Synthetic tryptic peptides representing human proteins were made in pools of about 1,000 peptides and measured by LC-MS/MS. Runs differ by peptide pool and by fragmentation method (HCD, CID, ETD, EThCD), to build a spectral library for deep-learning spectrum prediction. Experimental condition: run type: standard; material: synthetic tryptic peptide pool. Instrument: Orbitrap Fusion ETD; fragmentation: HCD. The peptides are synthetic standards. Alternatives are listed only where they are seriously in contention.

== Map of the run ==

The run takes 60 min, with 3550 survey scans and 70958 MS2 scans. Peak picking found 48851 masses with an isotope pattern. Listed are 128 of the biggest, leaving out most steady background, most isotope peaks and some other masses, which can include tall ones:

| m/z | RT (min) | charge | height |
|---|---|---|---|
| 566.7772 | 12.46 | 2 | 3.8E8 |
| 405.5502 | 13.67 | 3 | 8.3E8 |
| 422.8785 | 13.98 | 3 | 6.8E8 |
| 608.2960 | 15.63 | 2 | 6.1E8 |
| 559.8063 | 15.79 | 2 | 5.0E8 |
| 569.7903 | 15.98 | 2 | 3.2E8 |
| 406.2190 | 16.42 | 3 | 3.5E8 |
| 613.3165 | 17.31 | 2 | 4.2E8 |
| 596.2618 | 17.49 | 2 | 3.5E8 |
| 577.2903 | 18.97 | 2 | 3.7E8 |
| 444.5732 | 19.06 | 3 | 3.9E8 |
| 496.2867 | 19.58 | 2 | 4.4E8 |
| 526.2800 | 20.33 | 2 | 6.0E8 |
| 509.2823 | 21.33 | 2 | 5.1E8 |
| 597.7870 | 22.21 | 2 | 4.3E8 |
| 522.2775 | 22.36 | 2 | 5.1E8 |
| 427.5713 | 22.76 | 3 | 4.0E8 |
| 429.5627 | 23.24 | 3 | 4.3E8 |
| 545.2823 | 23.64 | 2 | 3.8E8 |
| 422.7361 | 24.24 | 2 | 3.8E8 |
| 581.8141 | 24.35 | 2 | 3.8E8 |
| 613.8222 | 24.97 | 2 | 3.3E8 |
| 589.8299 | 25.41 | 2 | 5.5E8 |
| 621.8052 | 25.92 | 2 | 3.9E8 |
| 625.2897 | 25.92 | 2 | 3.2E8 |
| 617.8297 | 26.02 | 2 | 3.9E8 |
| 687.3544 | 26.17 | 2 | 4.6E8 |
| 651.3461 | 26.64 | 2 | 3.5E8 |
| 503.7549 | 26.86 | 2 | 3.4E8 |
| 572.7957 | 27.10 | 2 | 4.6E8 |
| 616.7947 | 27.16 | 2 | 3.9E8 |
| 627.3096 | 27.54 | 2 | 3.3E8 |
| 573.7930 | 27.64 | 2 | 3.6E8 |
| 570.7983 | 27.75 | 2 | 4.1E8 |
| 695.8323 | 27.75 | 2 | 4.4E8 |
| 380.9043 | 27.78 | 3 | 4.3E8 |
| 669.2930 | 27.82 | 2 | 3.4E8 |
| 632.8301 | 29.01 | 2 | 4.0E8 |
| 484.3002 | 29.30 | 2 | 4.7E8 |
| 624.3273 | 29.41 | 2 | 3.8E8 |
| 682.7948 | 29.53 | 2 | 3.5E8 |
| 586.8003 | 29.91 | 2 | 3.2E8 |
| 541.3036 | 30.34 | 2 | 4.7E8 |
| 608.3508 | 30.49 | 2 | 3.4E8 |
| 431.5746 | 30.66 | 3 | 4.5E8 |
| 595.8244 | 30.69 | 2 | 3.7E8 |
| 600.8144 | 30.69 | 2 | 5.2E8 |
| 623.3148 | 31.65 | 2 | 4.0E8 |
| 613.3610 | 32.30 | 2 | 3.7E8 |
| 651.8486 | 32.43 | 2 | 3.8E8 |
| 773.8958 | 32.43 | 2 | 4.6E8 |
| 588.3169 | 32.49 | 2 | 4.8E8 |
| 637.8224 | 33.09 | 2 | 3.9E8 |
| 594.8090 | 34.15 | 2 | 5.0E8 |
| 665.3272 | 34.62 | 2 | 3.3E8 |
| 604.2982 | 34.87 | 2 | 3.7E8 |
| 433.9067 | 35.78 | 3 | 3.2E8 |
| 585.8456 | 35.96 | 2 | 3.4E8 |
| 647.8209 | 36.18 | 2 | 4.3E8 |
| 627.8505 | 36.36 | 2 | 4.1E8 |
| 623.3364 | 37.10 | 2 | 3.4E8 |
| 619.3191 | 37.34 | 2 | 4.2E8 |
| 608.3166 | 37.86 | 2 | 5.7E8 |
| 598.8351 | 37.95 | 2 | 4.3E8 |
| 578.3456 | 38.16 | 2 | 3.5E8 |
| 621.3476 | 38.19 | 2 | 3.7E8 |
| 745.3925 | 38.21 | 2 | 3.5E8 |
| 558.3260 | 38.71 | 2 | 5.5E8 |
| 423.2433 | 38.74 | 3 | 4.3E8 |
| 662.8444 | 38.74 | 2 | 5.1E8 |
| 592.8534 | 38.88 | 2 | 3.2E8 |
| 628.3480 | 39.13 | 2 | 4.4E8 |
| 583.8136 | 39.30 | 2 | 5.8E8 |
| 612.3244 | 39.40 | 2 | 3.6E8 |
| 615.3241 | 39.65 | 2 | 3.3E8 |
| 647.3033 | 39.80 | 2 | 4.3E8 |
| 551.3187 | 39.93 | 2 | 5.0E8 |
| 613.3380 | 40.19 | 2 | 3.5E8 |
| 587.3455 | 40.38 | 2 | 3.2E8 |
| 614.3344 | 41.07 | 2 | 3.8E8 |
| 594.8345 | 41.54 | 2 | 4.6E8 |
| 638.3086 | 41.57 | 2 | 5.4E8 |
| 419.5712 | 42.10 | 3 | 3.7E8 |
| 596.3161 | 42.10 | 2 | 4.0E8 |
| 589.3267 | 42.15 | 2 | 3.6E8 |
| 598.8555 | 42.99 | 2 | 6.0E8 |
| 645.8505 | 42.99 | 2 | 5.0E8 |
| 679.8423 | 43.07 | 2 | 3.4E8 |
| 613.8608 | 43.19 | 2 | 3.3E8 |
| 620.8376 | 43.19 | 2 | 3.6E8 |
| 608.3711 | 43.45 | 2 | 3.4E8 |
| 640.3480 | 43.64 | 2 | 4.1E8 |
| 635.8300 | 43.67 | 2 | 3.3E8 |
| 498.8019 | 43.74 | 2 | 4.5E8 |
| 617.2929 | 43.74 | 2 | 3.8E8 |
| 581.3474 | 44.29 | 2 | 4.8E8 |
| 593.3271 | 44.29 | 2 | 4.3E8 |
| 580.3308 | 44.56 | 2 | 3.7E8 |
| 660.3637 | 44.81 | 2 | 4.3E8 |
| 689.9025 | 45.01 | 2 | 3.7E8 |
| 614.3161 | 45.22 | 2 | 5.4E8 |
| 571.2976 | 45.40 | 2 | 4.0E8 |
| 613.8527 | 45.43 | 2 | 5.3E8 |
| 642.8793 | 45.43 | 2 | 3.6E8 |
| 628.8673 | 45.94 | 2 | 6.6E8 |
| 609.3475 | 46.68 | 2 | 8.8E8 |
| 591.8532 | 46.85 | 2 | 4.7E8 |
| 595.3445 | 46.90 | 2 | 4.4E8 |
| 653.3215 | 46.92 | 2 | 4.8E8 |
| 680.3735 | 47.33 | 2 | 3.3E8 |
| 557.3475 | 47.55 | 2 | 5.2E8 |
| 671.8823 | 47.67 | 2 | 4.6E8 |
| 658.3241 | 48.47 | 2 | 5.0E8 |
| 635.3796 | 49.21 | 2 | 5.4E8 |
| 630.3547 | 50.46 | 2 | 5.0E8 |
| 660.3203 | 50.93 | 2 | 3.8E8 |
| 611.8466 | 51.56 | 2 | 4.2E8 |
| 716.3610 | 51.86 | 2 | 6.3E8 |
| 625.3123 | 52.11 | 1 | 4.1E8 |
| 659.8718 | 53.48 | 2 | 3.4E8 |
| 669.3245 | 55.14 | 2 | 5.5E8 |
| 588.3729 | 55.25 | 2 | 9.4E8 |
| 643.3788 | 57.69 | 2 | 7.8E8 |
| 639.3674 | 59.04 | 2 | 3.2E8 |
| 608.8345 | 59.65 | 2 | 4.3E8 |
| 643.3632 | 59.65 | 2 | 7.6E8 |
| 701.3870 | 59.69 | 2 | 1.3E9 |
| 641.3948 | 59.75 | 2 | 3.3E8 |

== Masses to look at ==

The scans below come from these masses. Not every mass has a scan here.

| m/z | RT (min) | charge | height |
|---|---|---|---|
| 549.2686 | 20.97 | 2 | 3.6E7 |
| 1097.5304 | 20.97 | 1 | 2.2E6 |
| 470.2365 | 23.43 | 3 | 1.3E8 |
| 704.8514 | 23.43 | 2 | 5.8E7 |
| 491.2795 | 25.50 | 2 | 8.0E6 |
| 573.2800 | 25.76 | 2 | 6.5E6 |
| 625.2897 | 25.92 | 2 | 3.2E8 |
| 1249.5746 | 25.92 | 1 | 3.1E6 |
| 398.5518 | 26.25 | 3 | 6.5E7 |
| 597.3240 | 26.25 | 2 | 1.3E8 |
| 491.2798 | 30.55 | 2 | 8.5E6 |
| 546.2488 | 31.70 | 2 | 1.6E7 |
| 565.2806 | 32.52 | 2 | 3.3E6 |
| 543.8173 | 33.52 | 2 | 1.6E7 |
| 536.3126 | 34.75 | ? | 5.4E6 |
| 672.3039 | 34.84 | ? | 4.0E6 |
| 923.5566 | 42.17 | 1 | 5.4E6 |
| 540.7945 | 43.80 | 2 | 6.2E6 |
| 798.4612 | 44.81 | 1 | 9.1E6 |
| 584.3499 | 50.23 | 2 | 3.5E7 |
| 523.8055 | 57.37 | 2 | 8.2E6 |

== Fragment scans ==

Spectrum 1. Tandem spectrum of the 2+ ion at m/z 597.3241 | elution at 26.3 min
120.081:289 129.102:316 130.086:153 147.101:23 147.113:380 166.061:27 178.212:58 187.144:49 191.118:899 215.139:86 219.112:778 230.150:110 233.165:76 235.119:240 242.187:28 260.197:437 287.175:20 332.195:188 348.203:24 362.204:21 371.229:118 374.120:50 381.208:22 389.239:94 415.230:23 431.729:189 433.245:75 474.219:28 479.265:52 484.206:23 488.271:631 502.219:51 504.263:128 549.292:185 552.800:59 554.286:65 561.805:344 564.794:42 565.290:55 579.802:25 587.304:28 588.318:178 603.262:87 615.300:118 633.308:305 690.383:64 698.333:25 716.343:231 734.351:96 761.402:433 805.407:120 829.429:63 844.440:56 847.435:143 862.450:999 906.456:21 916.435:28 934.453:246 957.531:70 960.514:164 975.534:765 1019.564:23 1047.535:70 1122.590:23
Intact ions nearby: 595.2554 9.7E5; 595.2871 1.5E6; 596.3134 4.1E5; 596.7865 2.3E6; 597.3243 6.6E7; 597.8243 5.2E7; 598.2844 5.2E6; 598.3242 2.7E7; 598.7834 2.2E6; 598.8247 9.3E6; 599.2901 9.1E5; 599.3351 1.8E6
What it could be:
#1 AFLTKEDELK (confidence 0.99)
Peaks accounted for: immonium F at 120.081 | y1-H2O at 129.102 | y1-NH3 at 130.086 | y1 at 147.113 | internal LT-CO at 187.144 | a2 at 191.118 | internal LT at 215.139 | b2 at 219.112 | internal TK at 230.150 | y2-H2O at 242.187 | y2 at 260.197 | b3 at 332.195 | internal FLT at 362.204 | y3-H2O at 371.229 | internal EDE at 374.120 | y6++ at 381.208 | y3 at 389.239 | b4-H2O at 415.230 | y7++ at 431.729 | b4 at 433.245 | internal TKED at 474.219 | y8-H2O++ at 479.265 | y8++ at 488.271 | internal KEDE at 502.219 | y4 at 504.263 | y9-H2O++ at 552.800 | y9++ at 561.805 | p-H2O++ at 588.318 | y5-H2O at 615.300 | y5 at 633.308 | b6 at 690.383 | y6 at 761.402 | b7 at 805.407 | y7-H2O at 844.440 | y7 at 862.450 | a8 at 906.456 | b8-H2O at 916.435 | b8 at 934.453 | y8-H2O at 957.531 | y8 at 975.534 | b9 at 1047.535

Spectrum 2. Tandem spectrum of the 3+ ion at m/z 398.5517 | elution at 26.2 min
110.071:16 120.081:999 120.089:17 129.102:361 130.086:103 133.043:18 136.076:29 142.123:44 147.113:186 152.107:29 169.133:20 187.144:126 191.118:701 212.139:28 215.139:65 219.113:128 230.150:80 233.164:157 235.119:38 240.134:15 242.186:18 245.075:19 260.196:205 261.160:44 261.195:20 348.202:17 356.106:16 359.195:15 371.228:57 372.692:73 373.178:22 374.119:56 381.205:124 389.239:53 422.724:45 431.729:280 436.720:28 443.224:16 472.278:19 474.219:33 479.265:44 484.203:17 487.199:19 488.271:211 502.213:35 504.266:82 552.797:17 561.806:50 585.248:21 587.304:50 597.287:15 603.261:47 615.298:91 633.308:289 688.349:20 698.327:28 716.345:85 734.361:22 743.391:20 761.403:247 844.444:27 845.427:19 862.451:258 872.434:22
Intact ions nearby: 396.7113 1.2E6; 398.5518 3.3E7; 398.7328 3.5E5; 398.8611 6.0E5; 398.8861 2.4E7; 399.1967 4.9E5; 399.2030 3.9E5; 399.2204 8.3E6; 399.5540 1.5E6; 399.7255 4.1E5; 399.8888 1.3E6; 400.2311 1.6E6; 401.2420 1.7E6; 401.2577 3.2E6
The same neutral mass as scan 1, in a different charge state and at about the same time. Shared peaks include scan 1's y4, y5, y6, y6++, y7, y7++, y8++ and y9++.
What it could be:
#1 AFLTKEDELK (confidence 0.99)
Peaks accounted for: immonium F at 120.081 | y1-H2O at 129.102 | y1-NH3 at 130.086 | y1 at 147.113 | internal LT-CO at 187.144 | a2 at 191.118 | internal TK-H2O at 212.139 | internal LT at 215.139 | b2 at 219.113 | internal TK at 230.150 | internal FL-CO at 233.164 | y2-H2O at 242.186 | internal ED at 245.075 | y2 at 260.196 | internal FL at 261.160 | y2 isotope at 261.195 | internal EDE-H2O at 356.106 | internal TKE at 359.195 | y3-H2O at 371.228 | y6-NH3++ at 372.692 | internal EDE at 374.119 | y6++ at 381.205 | y3 at 389.239 | y7-H2O++ at 422.724 | y7++ at 431.729 | internal LTKE at 472.278 | internal TKED at 474.219 | y8-H2O++ at 479.265 | internal EDEL at 487.199 | y8++ at 488.271 | internal KEDE at 502.213 | y4 at 504.266 | y9-H2O++ at 552.797 | y9++ at 561.806 | y5-H2O at 615.298 | y5 at 633.308 | y6-H2O at 743.391 | y6 at 761.403 | y7-H2O at 844.444 | y7-NH3 at 845.427 | y7 at 862.451

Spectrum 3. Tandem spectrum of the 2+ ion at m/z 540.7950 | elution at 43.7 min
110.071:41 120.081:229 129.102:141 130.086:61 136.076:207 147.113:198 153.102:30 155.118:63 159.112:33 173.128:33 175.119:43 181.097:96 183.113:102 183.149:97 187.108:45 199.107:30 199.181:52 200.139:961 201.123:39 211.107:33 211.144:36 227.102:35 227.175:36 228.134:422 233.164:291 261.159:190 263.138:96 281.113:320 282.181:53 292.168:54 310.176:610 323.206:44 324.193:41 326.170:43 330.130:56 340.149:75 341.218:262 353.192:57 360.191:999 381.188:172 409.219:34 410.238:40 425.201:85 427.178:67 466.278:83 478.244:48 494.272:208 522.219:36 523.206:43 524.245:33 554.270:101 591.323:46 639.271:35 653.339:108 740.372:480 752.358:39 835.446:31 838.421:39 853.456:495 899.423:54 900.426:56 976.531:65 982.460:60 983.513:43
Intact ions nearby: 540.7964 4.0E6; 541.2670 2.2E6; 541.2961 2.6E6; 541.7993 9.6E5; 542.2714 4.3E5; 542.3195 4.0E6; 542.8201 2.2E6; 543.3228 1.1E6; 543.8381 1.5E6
What it could be:
#1 NLLSVGHPPF (confidence 0.99)
Peaks accounted for: immonium H at 110.071 | immonium F at 120.081 | internal SV-CO at 159.112 | internal LS-CO at 173.128 | internal LS-H2O at 183.113 | internal SV at 187.108 | internal LL-CO at 199.181 | a2 at 200.139 | internal LS at 201.123 | b2-NH3 at 211.107 | internal LL at 227.175 | b2 at 228.134 | y2 at 263.138 | b3-H2O at 323.206 | b3-NH3 at 324.193 | b3 at 341.218 | y3 at 360.191 | internal SVGH at 381.188 | b4-H2O at 410.238 | y5 at 554.270 | y6 at 653.339 | y7 at 740.372 | y8-H2O at 835.446 | y8 at 853.456

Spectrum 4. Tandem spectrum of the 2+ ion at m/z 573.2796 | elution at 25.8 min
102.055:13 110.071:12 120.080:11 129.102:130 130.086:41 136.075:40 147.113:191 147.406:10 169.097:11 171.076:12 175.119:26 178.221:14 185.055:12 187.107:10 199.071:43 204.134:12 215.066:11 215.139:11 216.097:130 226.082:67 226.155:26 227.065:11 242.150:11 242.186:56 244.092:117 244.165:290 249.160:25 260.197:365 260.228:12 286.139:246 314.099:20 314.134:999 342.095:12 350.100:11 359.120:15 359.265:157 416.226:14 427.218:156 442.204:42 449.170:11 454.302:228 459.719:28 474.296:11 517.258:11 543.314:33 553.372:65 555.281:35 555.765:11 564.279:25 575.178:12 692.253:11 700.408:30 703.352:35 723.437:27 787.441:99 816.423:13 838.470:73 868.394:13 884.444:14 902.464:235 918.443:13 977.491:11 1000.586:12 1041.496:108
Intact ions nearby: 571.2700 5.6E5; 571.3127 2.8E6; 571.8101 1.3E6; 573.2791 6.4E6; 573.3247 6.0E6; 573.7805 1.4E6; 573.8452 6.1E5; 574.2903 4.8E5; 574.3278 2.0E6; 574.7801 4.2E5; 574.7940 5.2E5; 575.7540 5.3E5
What it could be:
#1 NEDSM(ox)VPLPK (confidence 0.99)
Peaks accounted for: immonium E at 102.055 | y1-H2O at 129.102 | y1-NH3 at 130.086 | y1 at 147.113 | a2 at 216.097 | b2-H2O at 226.082 | y2-H2O at 226.155 | b2-NH3 at 227.065 | b2 at 244.092 | y2 at 244.165 | b3-NH3 at 342.095 | internal DSM(ox) at 350.100 | b3 at 359.120 | internal DSM(ox)V at 449.170 | y4 at 454.302 | y5 at 553.372 | b5-H2O at 575.178 | b6 at 692.253 | y6 at 700.408 | y7-CH4SO at 723.437 | y7 at 787.441 | y8-CH4SO at 838.470 | y8 at 902.464

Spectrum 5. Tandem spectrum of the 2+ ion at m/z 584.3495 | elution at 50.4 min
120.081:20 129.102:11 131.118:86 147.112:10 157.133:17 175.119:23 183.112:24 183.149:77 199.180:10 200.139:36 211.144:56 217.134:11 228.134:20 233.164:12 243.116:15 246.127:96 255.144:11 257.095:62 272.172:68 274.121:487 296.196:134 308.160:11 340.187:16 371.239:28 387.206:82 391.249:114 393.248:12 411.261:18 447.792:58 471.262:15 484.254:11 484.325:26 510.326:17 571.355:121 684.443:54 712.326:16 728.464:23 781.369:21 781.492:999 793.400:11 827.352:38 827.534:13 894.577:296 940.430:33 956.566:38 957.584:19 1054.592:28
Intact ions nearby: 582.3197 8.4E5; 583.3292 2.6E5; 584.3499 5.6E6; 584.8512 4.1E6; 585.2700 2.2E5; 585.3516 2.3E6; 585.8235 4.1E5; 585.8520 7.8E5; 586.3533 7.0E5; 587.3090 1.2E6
What it could be:
#1 LC(cam)LPISLVPR (confidence 0.99)
Peaks accounted for: y1 at 175.119 | internal LP-CO at 183.149 | internal LP at 211.144 | a2 at 246.127 | y2-NH3 at 255.144 | y2 at 272.172 | b2 at 274.121 | y3 at 371.239 | b3 at 387.206 | y7++ at 391.249 | internal LPIS at 411.261 | y8++ at 447.792 | b4 at 484.254 | y4 at 484.325 | internal PISLV at 510.326 | y5 at 571.355 | y6 at 684.443 | y7 at 781.492 | y8 at 894.577

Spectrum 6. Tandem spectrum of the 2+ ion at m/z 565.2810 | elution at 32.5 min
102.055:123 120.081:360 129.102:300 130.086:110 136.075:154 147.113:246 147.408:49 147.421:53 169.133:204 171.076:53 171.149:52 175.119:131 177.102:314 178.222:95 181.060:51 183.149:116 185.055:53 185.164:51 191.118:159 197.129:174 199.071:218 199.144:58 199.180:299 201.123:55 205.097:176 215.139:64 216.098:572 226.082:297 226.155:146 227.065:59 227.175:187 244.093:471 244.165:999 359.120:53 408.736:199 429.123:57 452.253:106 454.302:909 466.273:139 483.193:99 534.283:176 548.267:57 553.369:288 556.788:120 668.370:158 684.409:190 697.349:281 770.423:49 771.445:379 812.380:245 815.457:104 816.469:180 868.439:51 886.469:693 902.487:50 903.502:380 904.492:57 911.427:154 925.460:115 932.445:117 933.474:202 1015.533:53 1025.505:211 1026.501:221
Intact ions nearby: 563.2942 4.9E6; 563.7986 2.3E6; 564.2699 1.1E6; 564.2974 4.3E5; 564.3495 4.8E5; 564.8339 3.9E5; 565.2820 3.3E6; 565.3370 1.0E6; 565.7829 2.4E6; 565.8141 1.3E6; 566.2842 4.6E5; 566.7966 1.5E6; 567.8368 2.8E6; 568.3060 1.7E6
Compared with scan 4, this peptide measures about 16.00 Da lighter. Recurring here: that scan's b2, b3, y1, y2, y4 and y5. Moved by the same mass: that scan's y6 to 684.409, y7 to 771.445, y8 to 886.469.
What it could be:
#1 NEDSMVPLPK (confidence 0.99)
Peaks accounted for: immonium E at 102.055 | y1-H2O at 129.102 | y1-NH3 at 130.086 | y1 at 147.113 | internal VP-CO at 169.133 | internal VP at 197.129 | a2 at 216.098 | b2-H2O at 226.082 | y2-H2O at 226.155 | b2-NH3 at 227.065 | b2 at 244.093 | y2 at 244.165 | b3 at 359.120 | b4-NH3 at 429.123 | y4 at 454.302 | y5 at 553.369 | y6 at 684.409 | y7 at 771.445 | y8 at 886.469

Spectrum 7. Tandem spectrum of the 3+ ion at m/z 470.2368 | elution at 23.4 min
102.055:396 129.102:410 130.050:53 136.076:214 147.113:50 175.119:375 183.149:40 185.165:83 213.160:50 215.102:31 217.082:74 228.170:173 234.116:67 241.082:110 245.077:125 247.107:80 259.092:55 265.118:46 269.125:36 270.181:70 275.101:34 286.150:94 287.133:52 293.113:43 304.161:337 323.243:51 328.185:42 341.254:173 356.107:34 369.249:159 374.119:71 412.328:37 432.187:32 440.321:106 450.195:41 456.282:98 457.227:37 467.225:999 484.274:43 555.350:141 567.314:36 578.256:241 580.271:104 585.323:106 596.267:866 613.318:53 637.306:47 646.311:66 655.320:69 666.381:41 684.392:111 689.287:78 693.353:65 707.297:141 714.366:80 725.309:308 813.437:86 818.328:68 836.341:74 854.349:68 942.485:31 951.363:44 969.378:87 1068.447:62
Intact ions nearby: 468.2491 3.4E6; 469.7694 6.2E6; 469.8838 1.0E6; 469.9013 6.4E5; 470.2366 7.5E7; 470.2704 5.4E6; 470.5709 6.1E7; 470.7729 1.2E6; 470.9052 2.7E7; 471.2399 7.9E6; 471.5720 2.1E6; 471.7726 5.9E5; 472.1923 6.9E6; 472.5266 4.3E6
What it could be:
#1 VKIVDEEEYER (confidence 0.99)
Peaks accounted for: immonium E at 102.055 | immonium Y at 136.076 | y1 at 175.119 | internal IV-CO at 185.165 | internal IV at 213.160 | internal VD at 215.102 | internal DE-CO at 217.082 | b2 at 228.170 | y3++ at 234.116 | internal EE-H2O at 241.082 | internal DE at 245.077 | internal EE at 259.092 | internal EY-CO at 265.118 | internal EY-H2O at 275.101 | y2-H2O at 286.150 | y2-NH3 at 287.133 | internal EY at 293.113 | y2 at 304.161 | b3-H2O at 323.243 | internal IVD at 328.185 | b3 at 341.254 | internal DEE-H2O at 356.107 | internal DEE at 374.119 | a4 at 412.328 | b4 at 440.321 | y3-NH3 at 450.195 | internal KIVD at 456.282 | internal IVDE at 457.227 | y3 at 467.225 | b5 at 555.350 | y4-H2O at 578.256 | y4 at 596.267 | y10-H2O++ at 646.311 | y10++ at 655.320 | b6-H2O at 666.381 | b6 at 684.392 | y5-H2O at 707.297 | y5 at 725.309 | b7 at 813.437 | y6-H2O at 836.341 | y6 at 854.349 | b8 at 942.485 | y7-H2O at 951.363 | y7 at 969.378 | y8 at 1068.447

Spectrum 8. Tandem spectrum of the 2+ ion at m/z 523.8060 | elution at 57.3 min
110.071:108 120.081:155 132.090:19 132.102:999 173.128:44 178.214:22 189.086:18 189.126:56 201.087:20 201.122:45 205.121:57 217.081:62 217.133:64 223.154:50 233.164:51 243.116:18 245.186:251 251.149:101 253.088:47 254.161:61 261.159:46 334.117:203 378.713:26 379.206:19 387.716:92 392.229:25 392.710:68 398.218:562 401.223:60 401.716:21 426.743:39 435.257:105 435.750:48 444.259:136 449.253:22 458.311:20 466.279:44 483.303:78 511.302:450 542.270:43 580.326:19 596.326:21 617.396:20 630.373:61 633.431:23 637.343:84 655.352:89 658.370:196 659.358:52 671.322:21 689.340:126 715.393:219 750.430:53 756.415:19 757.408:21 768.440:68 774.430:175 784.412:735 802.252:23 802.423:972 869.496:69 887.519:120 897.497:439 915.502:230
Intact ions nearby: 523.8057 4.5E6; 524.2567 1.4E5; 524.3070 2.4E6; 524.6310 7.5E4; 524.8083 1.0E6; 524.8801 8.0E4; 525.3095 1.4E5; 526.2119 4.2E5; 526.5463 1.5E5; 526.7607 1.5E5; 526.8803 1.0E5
What it could be:
#1 FLHIFGSLL (confidence 0.99)
Peaks accounted for: immonium H at 110.071 | immonium F at 120.081 | y1 at 132.102 | internal SL-CO at 173.128 | internal SL at 201.122 | internal LH-CO at 223.154 | a2 at 233.164 | y2 at 245.186 | internal LH at 251.149 | b2 at 261.159 | b7-H2O++ at 392.710 | b3 at 398.218 | b7++ at 401.716 | b8-H2O++ at 449.253 | a4 at 483.303 | b4 at 511.302 | a5 at 630.373 | b5 at 658.370 | b6 at 715.393 | y7-H2O at 768.440 | a7 at 774.430 | b7-H2O at 784.412 | b7 at 802.423 | a8 at 887.519 | b8-H2O at 897.497 | b8 at 915.502

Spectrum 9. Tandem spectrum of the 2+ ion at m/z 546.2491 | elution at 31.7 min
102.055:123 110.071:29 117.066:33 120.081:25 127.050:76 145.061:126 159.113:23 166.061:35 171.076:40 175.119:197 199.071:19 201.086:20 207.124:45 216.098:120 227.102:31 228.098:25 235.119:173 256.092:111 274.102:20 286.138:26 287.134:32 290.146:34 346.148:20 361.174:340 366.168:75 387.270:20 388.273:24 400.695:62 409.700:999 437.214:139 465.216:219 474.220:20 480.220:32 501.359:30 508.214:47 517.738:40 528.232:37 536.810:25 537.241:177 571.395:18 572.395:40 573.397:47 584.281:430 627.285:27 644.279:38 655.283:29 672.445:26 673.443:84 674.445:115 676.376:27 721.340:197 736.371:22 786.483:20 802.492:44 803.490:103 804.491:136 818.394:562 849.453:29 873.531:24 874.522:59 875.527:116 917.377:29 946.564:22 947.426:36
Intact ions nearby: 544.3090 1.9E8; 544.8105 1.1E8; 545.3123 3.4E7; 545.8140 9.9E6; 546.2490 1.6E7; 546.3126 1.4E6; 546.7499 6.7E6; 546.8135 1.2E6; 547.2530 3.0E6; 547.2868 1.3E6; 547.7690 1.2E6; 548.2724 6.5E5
What it could be:
#1 GSEPHFFDR (confidence 0.99)
Peaks accounted for: immonium E at 102.055 | immonium H at 110.071 | a2 at 117.066 | immonium F at 120.081 | b2-H2O at 127.050 | b2 at 145.061 | y1 at 175.119 | internal PH-CO at 207.124 | internal EP at 227.102 | internal PH at 235.119 | b3-H2O at 256.092 | b3 at 274.102 | y2 at 290.146 | y5++ at 361.174 | y6-H2O++ at 400.695 | y6++ at 409.700 | y3 at 437.214 | y7-H2O++ at 465.216 | y7++ at 474.220 | a5 at 480.220 | b5 at 508.214 | y8++ at 517.738 | p-H2O++ at 537.241 | y4 at 584.281 | a6 at 627.285 | internal PHFFD at 644.279 | b6 at 655.283 | y5 at 721.340 | y6 at 818.394 | b8 at 917.377

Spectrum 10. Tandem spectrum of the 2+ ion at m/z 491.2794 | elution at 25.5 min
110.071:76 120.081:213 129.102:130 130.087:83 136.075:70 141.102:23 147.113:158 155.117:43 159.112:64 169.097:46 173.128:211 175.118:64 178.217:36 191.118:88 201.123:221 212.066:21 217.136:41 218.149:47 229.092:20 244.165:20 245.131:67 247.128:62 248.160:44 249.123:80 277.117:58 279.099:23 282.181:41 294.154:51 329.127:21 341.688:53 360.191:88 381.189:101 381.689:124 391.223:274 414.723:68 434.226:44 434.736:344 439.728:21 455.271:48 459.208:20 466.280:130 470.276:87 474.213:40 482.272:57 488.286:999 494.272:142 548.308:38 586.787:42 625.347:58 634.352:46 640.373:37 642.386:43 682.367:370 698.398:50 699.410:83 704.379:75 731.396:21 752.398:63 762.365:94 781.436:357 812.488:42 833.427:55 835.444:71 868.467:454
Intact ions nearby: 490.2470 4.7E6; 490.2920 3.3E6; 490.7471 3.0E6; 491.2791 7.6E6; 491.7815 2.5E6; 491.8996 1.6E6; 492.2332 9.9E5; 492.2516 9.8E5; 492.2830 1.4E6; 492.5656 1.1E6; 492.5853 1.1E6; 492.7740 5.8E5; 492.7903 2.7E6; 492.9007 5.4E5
What it could be:
#1 LSVGHPPFK (confidence 0.99)
Peaks accounted for: immonium H at 110.071 | immonium F at 120.081 | y1-H2O at 129.102 | y1-NH3 at 130.087 | y1 at 147.113 | a2 at 173.128 | b2 at 201.123 | internal PF-CO at 217.136 | internal PF at 245.131 | b3-H2O at 282.181 | internal VGH at 294.154 | y6++ at 341.688 | internal SVGH at 381.189 | y8++ at 434.736 | a5 at 466.280 | y4-H2O at 470.276 | p-H2O++ at 482.272 | y4 at 488.286 | b5 at 494.272 | y5 at 625.347 | y6 at 682.367 | y7 at 781.436 | b8 at 835.444 | y8 at 868.467

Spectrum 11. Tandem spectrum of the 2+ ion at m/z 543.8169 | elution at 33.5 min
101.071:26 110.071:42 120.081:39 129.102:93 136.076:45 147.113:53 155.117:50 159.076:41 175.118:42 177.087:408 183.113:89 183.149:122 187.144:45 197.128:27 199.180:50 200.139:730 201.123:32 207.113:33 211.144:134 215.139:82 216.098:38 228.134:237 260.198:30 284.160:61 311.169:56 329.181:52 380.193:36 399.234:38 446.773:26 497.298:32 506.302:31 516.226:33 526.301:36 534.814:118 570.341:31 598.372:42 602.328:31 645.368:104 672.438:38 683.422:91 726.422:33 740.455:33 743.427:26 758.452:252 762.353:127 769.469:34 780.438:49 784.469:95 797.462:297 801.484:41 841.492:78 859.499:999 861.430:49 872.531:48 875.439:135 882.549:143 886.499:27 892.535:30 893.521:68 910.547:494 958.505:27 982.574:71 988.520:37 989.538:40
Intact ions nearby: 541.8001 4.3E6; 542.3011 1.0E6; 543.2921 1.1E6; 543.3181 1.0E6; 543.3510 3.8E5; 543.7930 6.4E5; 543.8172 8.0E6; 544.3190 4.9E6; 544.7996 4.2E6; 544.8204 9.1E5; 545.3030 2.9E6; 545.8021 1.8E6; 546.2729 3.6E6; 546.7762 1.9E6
What it could be:
#1 NLTIRAGALTG (confidence 0.99)
Peaks accounted for: y2-H2O at 159.076 | y2 at 177.087 | internal LT-CO at 187.144 | internal LT-H2O at 197.128 | a2 at 200.139 | internal LT at 215.139 | b2 at 228.134 | b3-H2O at 311.169 | b3 at 329.181 | b8++ at 399.234 | b9-H2O++ at 446.773 | b10-H2O++ at 497.298 | b10++ at 506.302 | p-H2O++ at 534.814 | b5 at 598.372 | y7 at 645.368 | b7 at 726.422 | y8 at 758.452 | a8 at 769.469 | b8-NH3 at 780.438 | b8 at 797.462 | y9-H2O at 841.492 | y9 at 859.499 | a9 at 882.549 | b9-H2O at 892.535 | b9-NH3 at 893.521 | b9 at 910.547

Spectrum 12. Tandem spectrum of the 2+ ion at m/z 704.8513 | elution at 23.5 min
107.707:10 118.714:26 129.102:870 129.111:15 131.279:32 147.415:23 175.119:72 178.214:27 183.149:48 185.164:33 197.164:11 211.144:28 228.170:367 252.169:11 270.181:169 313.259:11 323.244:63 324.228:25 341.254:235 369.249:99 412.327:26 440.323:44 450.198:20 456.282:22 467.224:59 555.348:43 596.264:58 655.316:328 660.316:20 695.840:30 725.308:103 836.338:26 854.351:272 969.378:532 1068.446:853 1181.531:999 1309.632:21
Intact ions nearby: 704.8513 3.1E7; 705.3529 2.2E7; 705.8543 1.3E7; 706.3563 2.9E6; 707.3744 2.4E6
Same neutral mass as scan 7, at another charge and at about the same time. The peaks in common include scan 7's y1, y3, y4, y5, y6, y7, y8 and y10++.
What it could be:
#1 VKIVDEEEYER (confidence 0.99)
Peaks accounted for: immonium R at 129.111 | y1 at 175.119 | b2-NH3 at 211.144 | b2 at 228.170 | a3 at 313.259 | b3-H2O at 323.244 | b3-NH3 at 324.228 | b3 at 341.254 | a4 at 412.327 | b4 at 440.323 | y3-NH3 at 450.198 | internal KIVD at 456.282 | y3 at 467.224 | b5 at 555.348 | y4 at 596.264 | y10++ at 655.316 | p-H2O++ at 695.840 | y5 at 725.308 | y6-H2O at 836.338 | y6 at 854.351 | y7 at 969.378 | y8 at 1068.446 | y9 at 1181.531 | y10 at 1309.632

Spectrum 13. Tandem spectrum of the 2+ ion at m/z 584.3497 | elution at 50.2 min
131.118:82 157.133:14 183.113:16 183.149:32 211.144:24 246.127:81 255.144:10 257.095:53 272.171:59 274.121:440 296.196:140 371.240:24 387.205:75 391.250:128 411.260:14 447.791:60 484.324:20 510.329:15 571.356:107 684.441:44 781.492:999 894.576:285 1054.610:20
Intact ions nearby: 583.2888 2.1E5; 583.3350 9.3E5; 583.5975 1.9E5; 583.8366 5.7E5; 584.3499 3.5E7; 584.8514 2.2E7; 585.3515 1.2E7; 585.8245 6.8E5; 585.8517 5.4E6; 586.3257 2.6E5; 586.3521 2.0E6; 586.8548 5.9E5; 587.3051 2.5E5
Same precursor as scan 5 and at about the same time. The peaks in common include that scan's y3, y4, y5, y6, y7, y7++, y8 and y8++.
What it could be:
#1 LC(cam)LPISLVPR (confidence 0.99)
Peaks accounted for: internal LP-CO at 183.149 | internal LP at 211.144 | a2 at 246.127 | y2-NH3 at 255.144 | y2 at 272.171 | b2 at 274.121 | y3 at 371.240 | b3 at 387.205 | y7++ at 391.250 | internal LPIS at 411.260 | y8++ at 447.791 | y4 at 484.324 | internal PISLV at 510.329 | y5 at 571.356 | y6 at 684.441 | y7 at 781.492 | y8 at 894.576 | y9 at 1054.610

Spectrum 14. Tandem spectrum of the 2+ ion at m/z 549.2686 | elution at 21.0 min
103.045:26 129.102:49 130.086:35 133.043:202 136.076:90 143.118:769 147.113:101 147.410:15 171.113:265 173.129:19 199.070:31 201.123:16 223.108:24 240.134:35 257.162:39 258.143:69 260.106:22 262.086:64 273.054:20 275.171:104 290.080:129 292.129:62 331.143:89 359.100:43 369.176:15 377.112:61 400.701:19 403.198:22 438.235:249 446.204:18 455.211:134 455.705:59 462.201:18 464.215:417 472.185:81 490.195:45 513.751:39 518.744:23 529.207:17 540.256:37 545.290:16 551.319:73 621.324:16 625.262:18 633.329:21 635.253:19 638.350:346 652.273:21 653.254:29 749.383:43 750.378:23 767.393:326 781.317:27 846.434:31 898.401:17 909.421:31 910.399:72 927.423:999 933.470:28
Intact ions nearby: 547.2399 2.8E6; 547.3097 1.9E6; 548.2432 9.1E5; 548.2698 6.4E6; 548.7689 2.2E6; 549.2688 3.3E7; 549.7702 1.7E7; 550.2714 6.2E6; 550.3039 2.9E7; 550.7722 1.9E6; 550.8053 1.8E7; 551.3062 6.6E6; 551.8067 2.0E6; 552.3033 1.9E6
What it could be:
#1 AVC(cam)ESIYQK (confidence 0.99)
Peaks accounted for: y1-H2O at 129.102 | y1-NH3 at 130.086 | immonium C(cam) at 133.043 | immonium Y at 136.076 | a2 at 143.118 | y1 at 147.113 | b2 at 171.113 | internal SI-CO at 173.129 | internal SI at 201.123 | y2-H2O at 257.162 | y2-NH3 at 258.143 | internal VC(cam) at 260.106 | internal C(cam)E-CO at 262.086 | y2 at 275.171 | internal C(cam)E at 290.080 | internal YQ at 292.129 | b3 at 331.143 | internal C(cam)ES-H2O at 359.100 | internal C(cam)ES at 377.112 | y3 at 438.235 | y7-H2O++ at 455.211 | y7-NH3++ at 455.705 | y7++ at 464.215 | internal C(cam)ESI at 490.195 | y8++ at 513.751 | b5-H2O at 529.207 | y4 at 551.319 | y5-NH3 at 621.324 | y5 at 638.350 | y6-H2O at 749.383 | y6-H2O isotope at 750.378 | y6 at 767.393 | y7-H2O at 909.421 | y7-NH3 at 910.399 | y7 at 927.423

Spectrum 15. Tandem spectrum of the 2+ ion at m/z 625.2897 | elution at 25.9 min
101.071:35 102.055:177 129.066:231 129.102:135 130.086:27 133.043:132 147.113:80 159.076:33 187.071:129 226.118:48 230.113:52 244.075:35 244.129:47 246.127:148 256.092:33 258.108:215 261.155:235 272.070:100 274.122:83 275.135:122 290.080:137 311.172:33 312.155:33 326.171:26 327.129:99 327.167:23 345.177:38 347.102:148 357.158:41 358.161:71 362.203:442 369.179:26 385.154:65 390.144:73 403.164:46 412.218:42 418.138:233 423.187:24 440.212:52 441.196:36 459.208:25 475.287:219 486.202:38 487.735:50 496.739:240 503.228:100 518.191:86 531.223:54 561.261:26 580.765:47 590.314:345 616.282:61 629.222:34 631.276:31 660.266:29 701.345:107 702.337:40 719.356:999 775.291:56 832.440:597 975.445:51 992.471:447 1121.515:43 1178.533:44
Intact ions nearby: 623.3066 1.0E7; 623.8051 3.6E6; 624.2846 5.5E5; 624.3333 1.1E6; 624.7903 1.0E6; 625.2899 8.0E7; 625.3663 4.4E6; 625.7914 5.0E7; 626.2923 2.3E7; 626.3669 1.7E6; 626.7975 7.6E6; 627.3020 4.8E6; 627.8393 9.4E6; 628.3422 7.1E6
What it could be:
#1 AGEC(cam)IEDITNK (confidence 0.99)
Peaks accounted for: a2 at 101.071 | immonium E at 102.055 | b2 at 129.066 | y1-H2O at 129.102 | y1-NH3 at 130.086 | immonium C(cam) at 133.043 | y1 at 147.113 | internal GE-CO at 159.076 | internal GE at 187.071 | a3 at 230.113 | y2-NH3 at 244.129 | internal C(cam)I-CO at 246.127 | b3 at 258.108 | y2 at 261.155 | internal EC(cam)-H2O at 272.070 | internal C(cam)I at 274.122 | internal EC(cam) at 290.080 | y3-NH3 at 345.177 | internal GEC(cam) at 347.102 | internal IED at 358.161 | y3 at 362.203 | internal EC(cam)I-H2O at 385.154 | a4 at 390.144 | internal EC(cam)I at 403.164 | b4 at 418.138 | internal EDIT at 459.208 | y4 at 475.287 | y8-H2O++ at 487.735 | y8++ at 496.739 | a5 at 503.228 | internal C(cam)IED at 518.191 | b5 at 531.223 | y9++ at 561.261 | y10-H2O++ at 580.765 | y5 at 590.314 | p-H2O++ at 616.282 | b6 at 660.266 | y6-H2O at 701.345 | y6-H2O isotope at 702.337 | y6 at 719.356 | b7 at 775.291 | y7 at 832.440 | y8-NH3 at 975.445 | y8 at 992.471 | y9 at 1121.515 | y10 at 1178.533

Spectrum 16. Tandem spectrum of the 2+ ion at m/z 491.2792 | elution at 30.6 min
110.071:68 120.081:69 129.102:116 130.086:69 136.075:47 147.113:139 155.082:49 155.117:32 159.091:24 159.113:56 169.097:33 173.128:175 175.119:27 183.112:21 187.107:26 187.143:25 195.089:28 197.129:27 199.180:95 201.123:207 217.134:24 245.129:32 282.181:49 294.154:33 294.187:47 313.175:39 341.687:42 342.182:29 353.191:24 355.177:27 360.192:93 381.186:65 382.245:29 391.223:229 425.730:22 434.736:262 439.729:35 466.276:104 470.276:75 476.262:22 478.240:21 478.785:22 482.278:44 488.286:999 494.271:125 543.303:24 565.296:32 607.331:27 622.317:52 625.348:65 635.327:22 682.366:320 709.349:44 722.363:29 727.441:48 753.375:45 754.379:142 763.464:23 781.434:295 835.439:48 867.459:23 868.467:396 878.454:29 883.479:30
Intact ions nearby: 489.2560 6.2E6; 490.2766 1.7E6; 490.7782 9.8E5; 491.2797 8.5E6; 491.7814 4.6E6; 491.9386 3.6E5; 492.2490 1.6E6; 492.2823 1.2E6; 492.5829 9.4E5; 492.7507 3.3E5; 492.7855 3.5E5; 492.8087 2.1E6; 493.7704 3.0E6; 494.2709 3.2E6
The same precursor as scan 10, but 5 min later. Recurring here: scan 10's y1, y4, y5, y6, y6++, y7, y8 and y8++.
What it could be:
#1 LSVGHPPFK (confidence 0.99)
Peaks accounted for: immonium H at 110.071 | immonium F at 120.081 | y1-H2O at 129.102 | y1-NH3 at 130.086 | y1 at 147.113 | internal SV-CO at 159.113 | internal SV-H2O at 169.097 | a2 at 173.128 | b2-H2O at 183.112 | internal SV at 187.107 | internal GH at 195.089 | b2 at 201.123 | internal PF-CO at 217.134 | internal PF at 245.129 | b3-H2O at 282.181 | internal VGH at 294.154 | y5++ at 313.175 | y6++ at 341.687 | internal PPF at 342.182 | internal SVGH at 381.186 | y8-H2O++ at 425.730 | y8++ at 434.736 | a5 at 466.276 | y4-H2O at 470.276 | b5-H2O at 476.262 | p-H2O++ at 482.278 | y4 at 488.286 | b5 at 494.271 | y5 at 625.348 | y6 at 682.366 | y7 at 781.434 | b8 at 835.439 | y8 at 868.467

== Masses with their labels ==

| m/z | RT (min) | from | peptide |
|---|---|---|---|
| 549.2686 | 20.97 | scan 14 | AVC(cam)ESIYQK |
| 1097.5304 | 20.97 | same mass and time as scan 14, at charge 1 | AVC(cam)ESIYQK |
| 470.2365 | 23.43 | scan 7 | VKIVDEEEYER |
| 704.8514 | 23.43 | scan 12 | VKIVDEEEYER |
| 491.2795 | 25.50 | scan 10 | LSVGHPPFK |
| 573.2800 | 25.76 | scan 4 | NEDSM(ox)VPLPK |
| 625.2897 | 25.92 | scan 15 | AGEC(cam)IEDITNK |
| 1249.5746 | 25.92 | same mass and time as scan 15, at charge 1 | AGEC(cam)IEDITNK |
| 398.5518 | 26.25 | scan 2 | AFLTKEDELK |
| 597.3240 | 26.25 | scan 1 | AFLTKEDELK |
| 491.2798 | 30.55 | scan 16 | LSVGHPPFK |
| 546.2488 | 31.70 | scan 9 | GSEPHFFDR |
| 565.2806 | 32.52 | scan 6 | NEDSMVPLPK |
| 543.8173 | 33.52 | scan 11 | NLTIRAGALTG |
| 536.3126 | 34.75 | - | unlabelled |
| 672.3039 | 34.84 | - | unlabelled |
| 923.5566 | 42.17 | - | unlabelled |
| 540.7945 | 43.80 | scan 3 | NLLSVGHPPF |
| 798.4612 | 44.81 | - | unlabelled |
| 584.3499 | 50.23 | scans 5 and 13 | LC(cam)LPISLVPR |
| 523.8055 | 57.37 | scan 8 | FLHIFGSLL |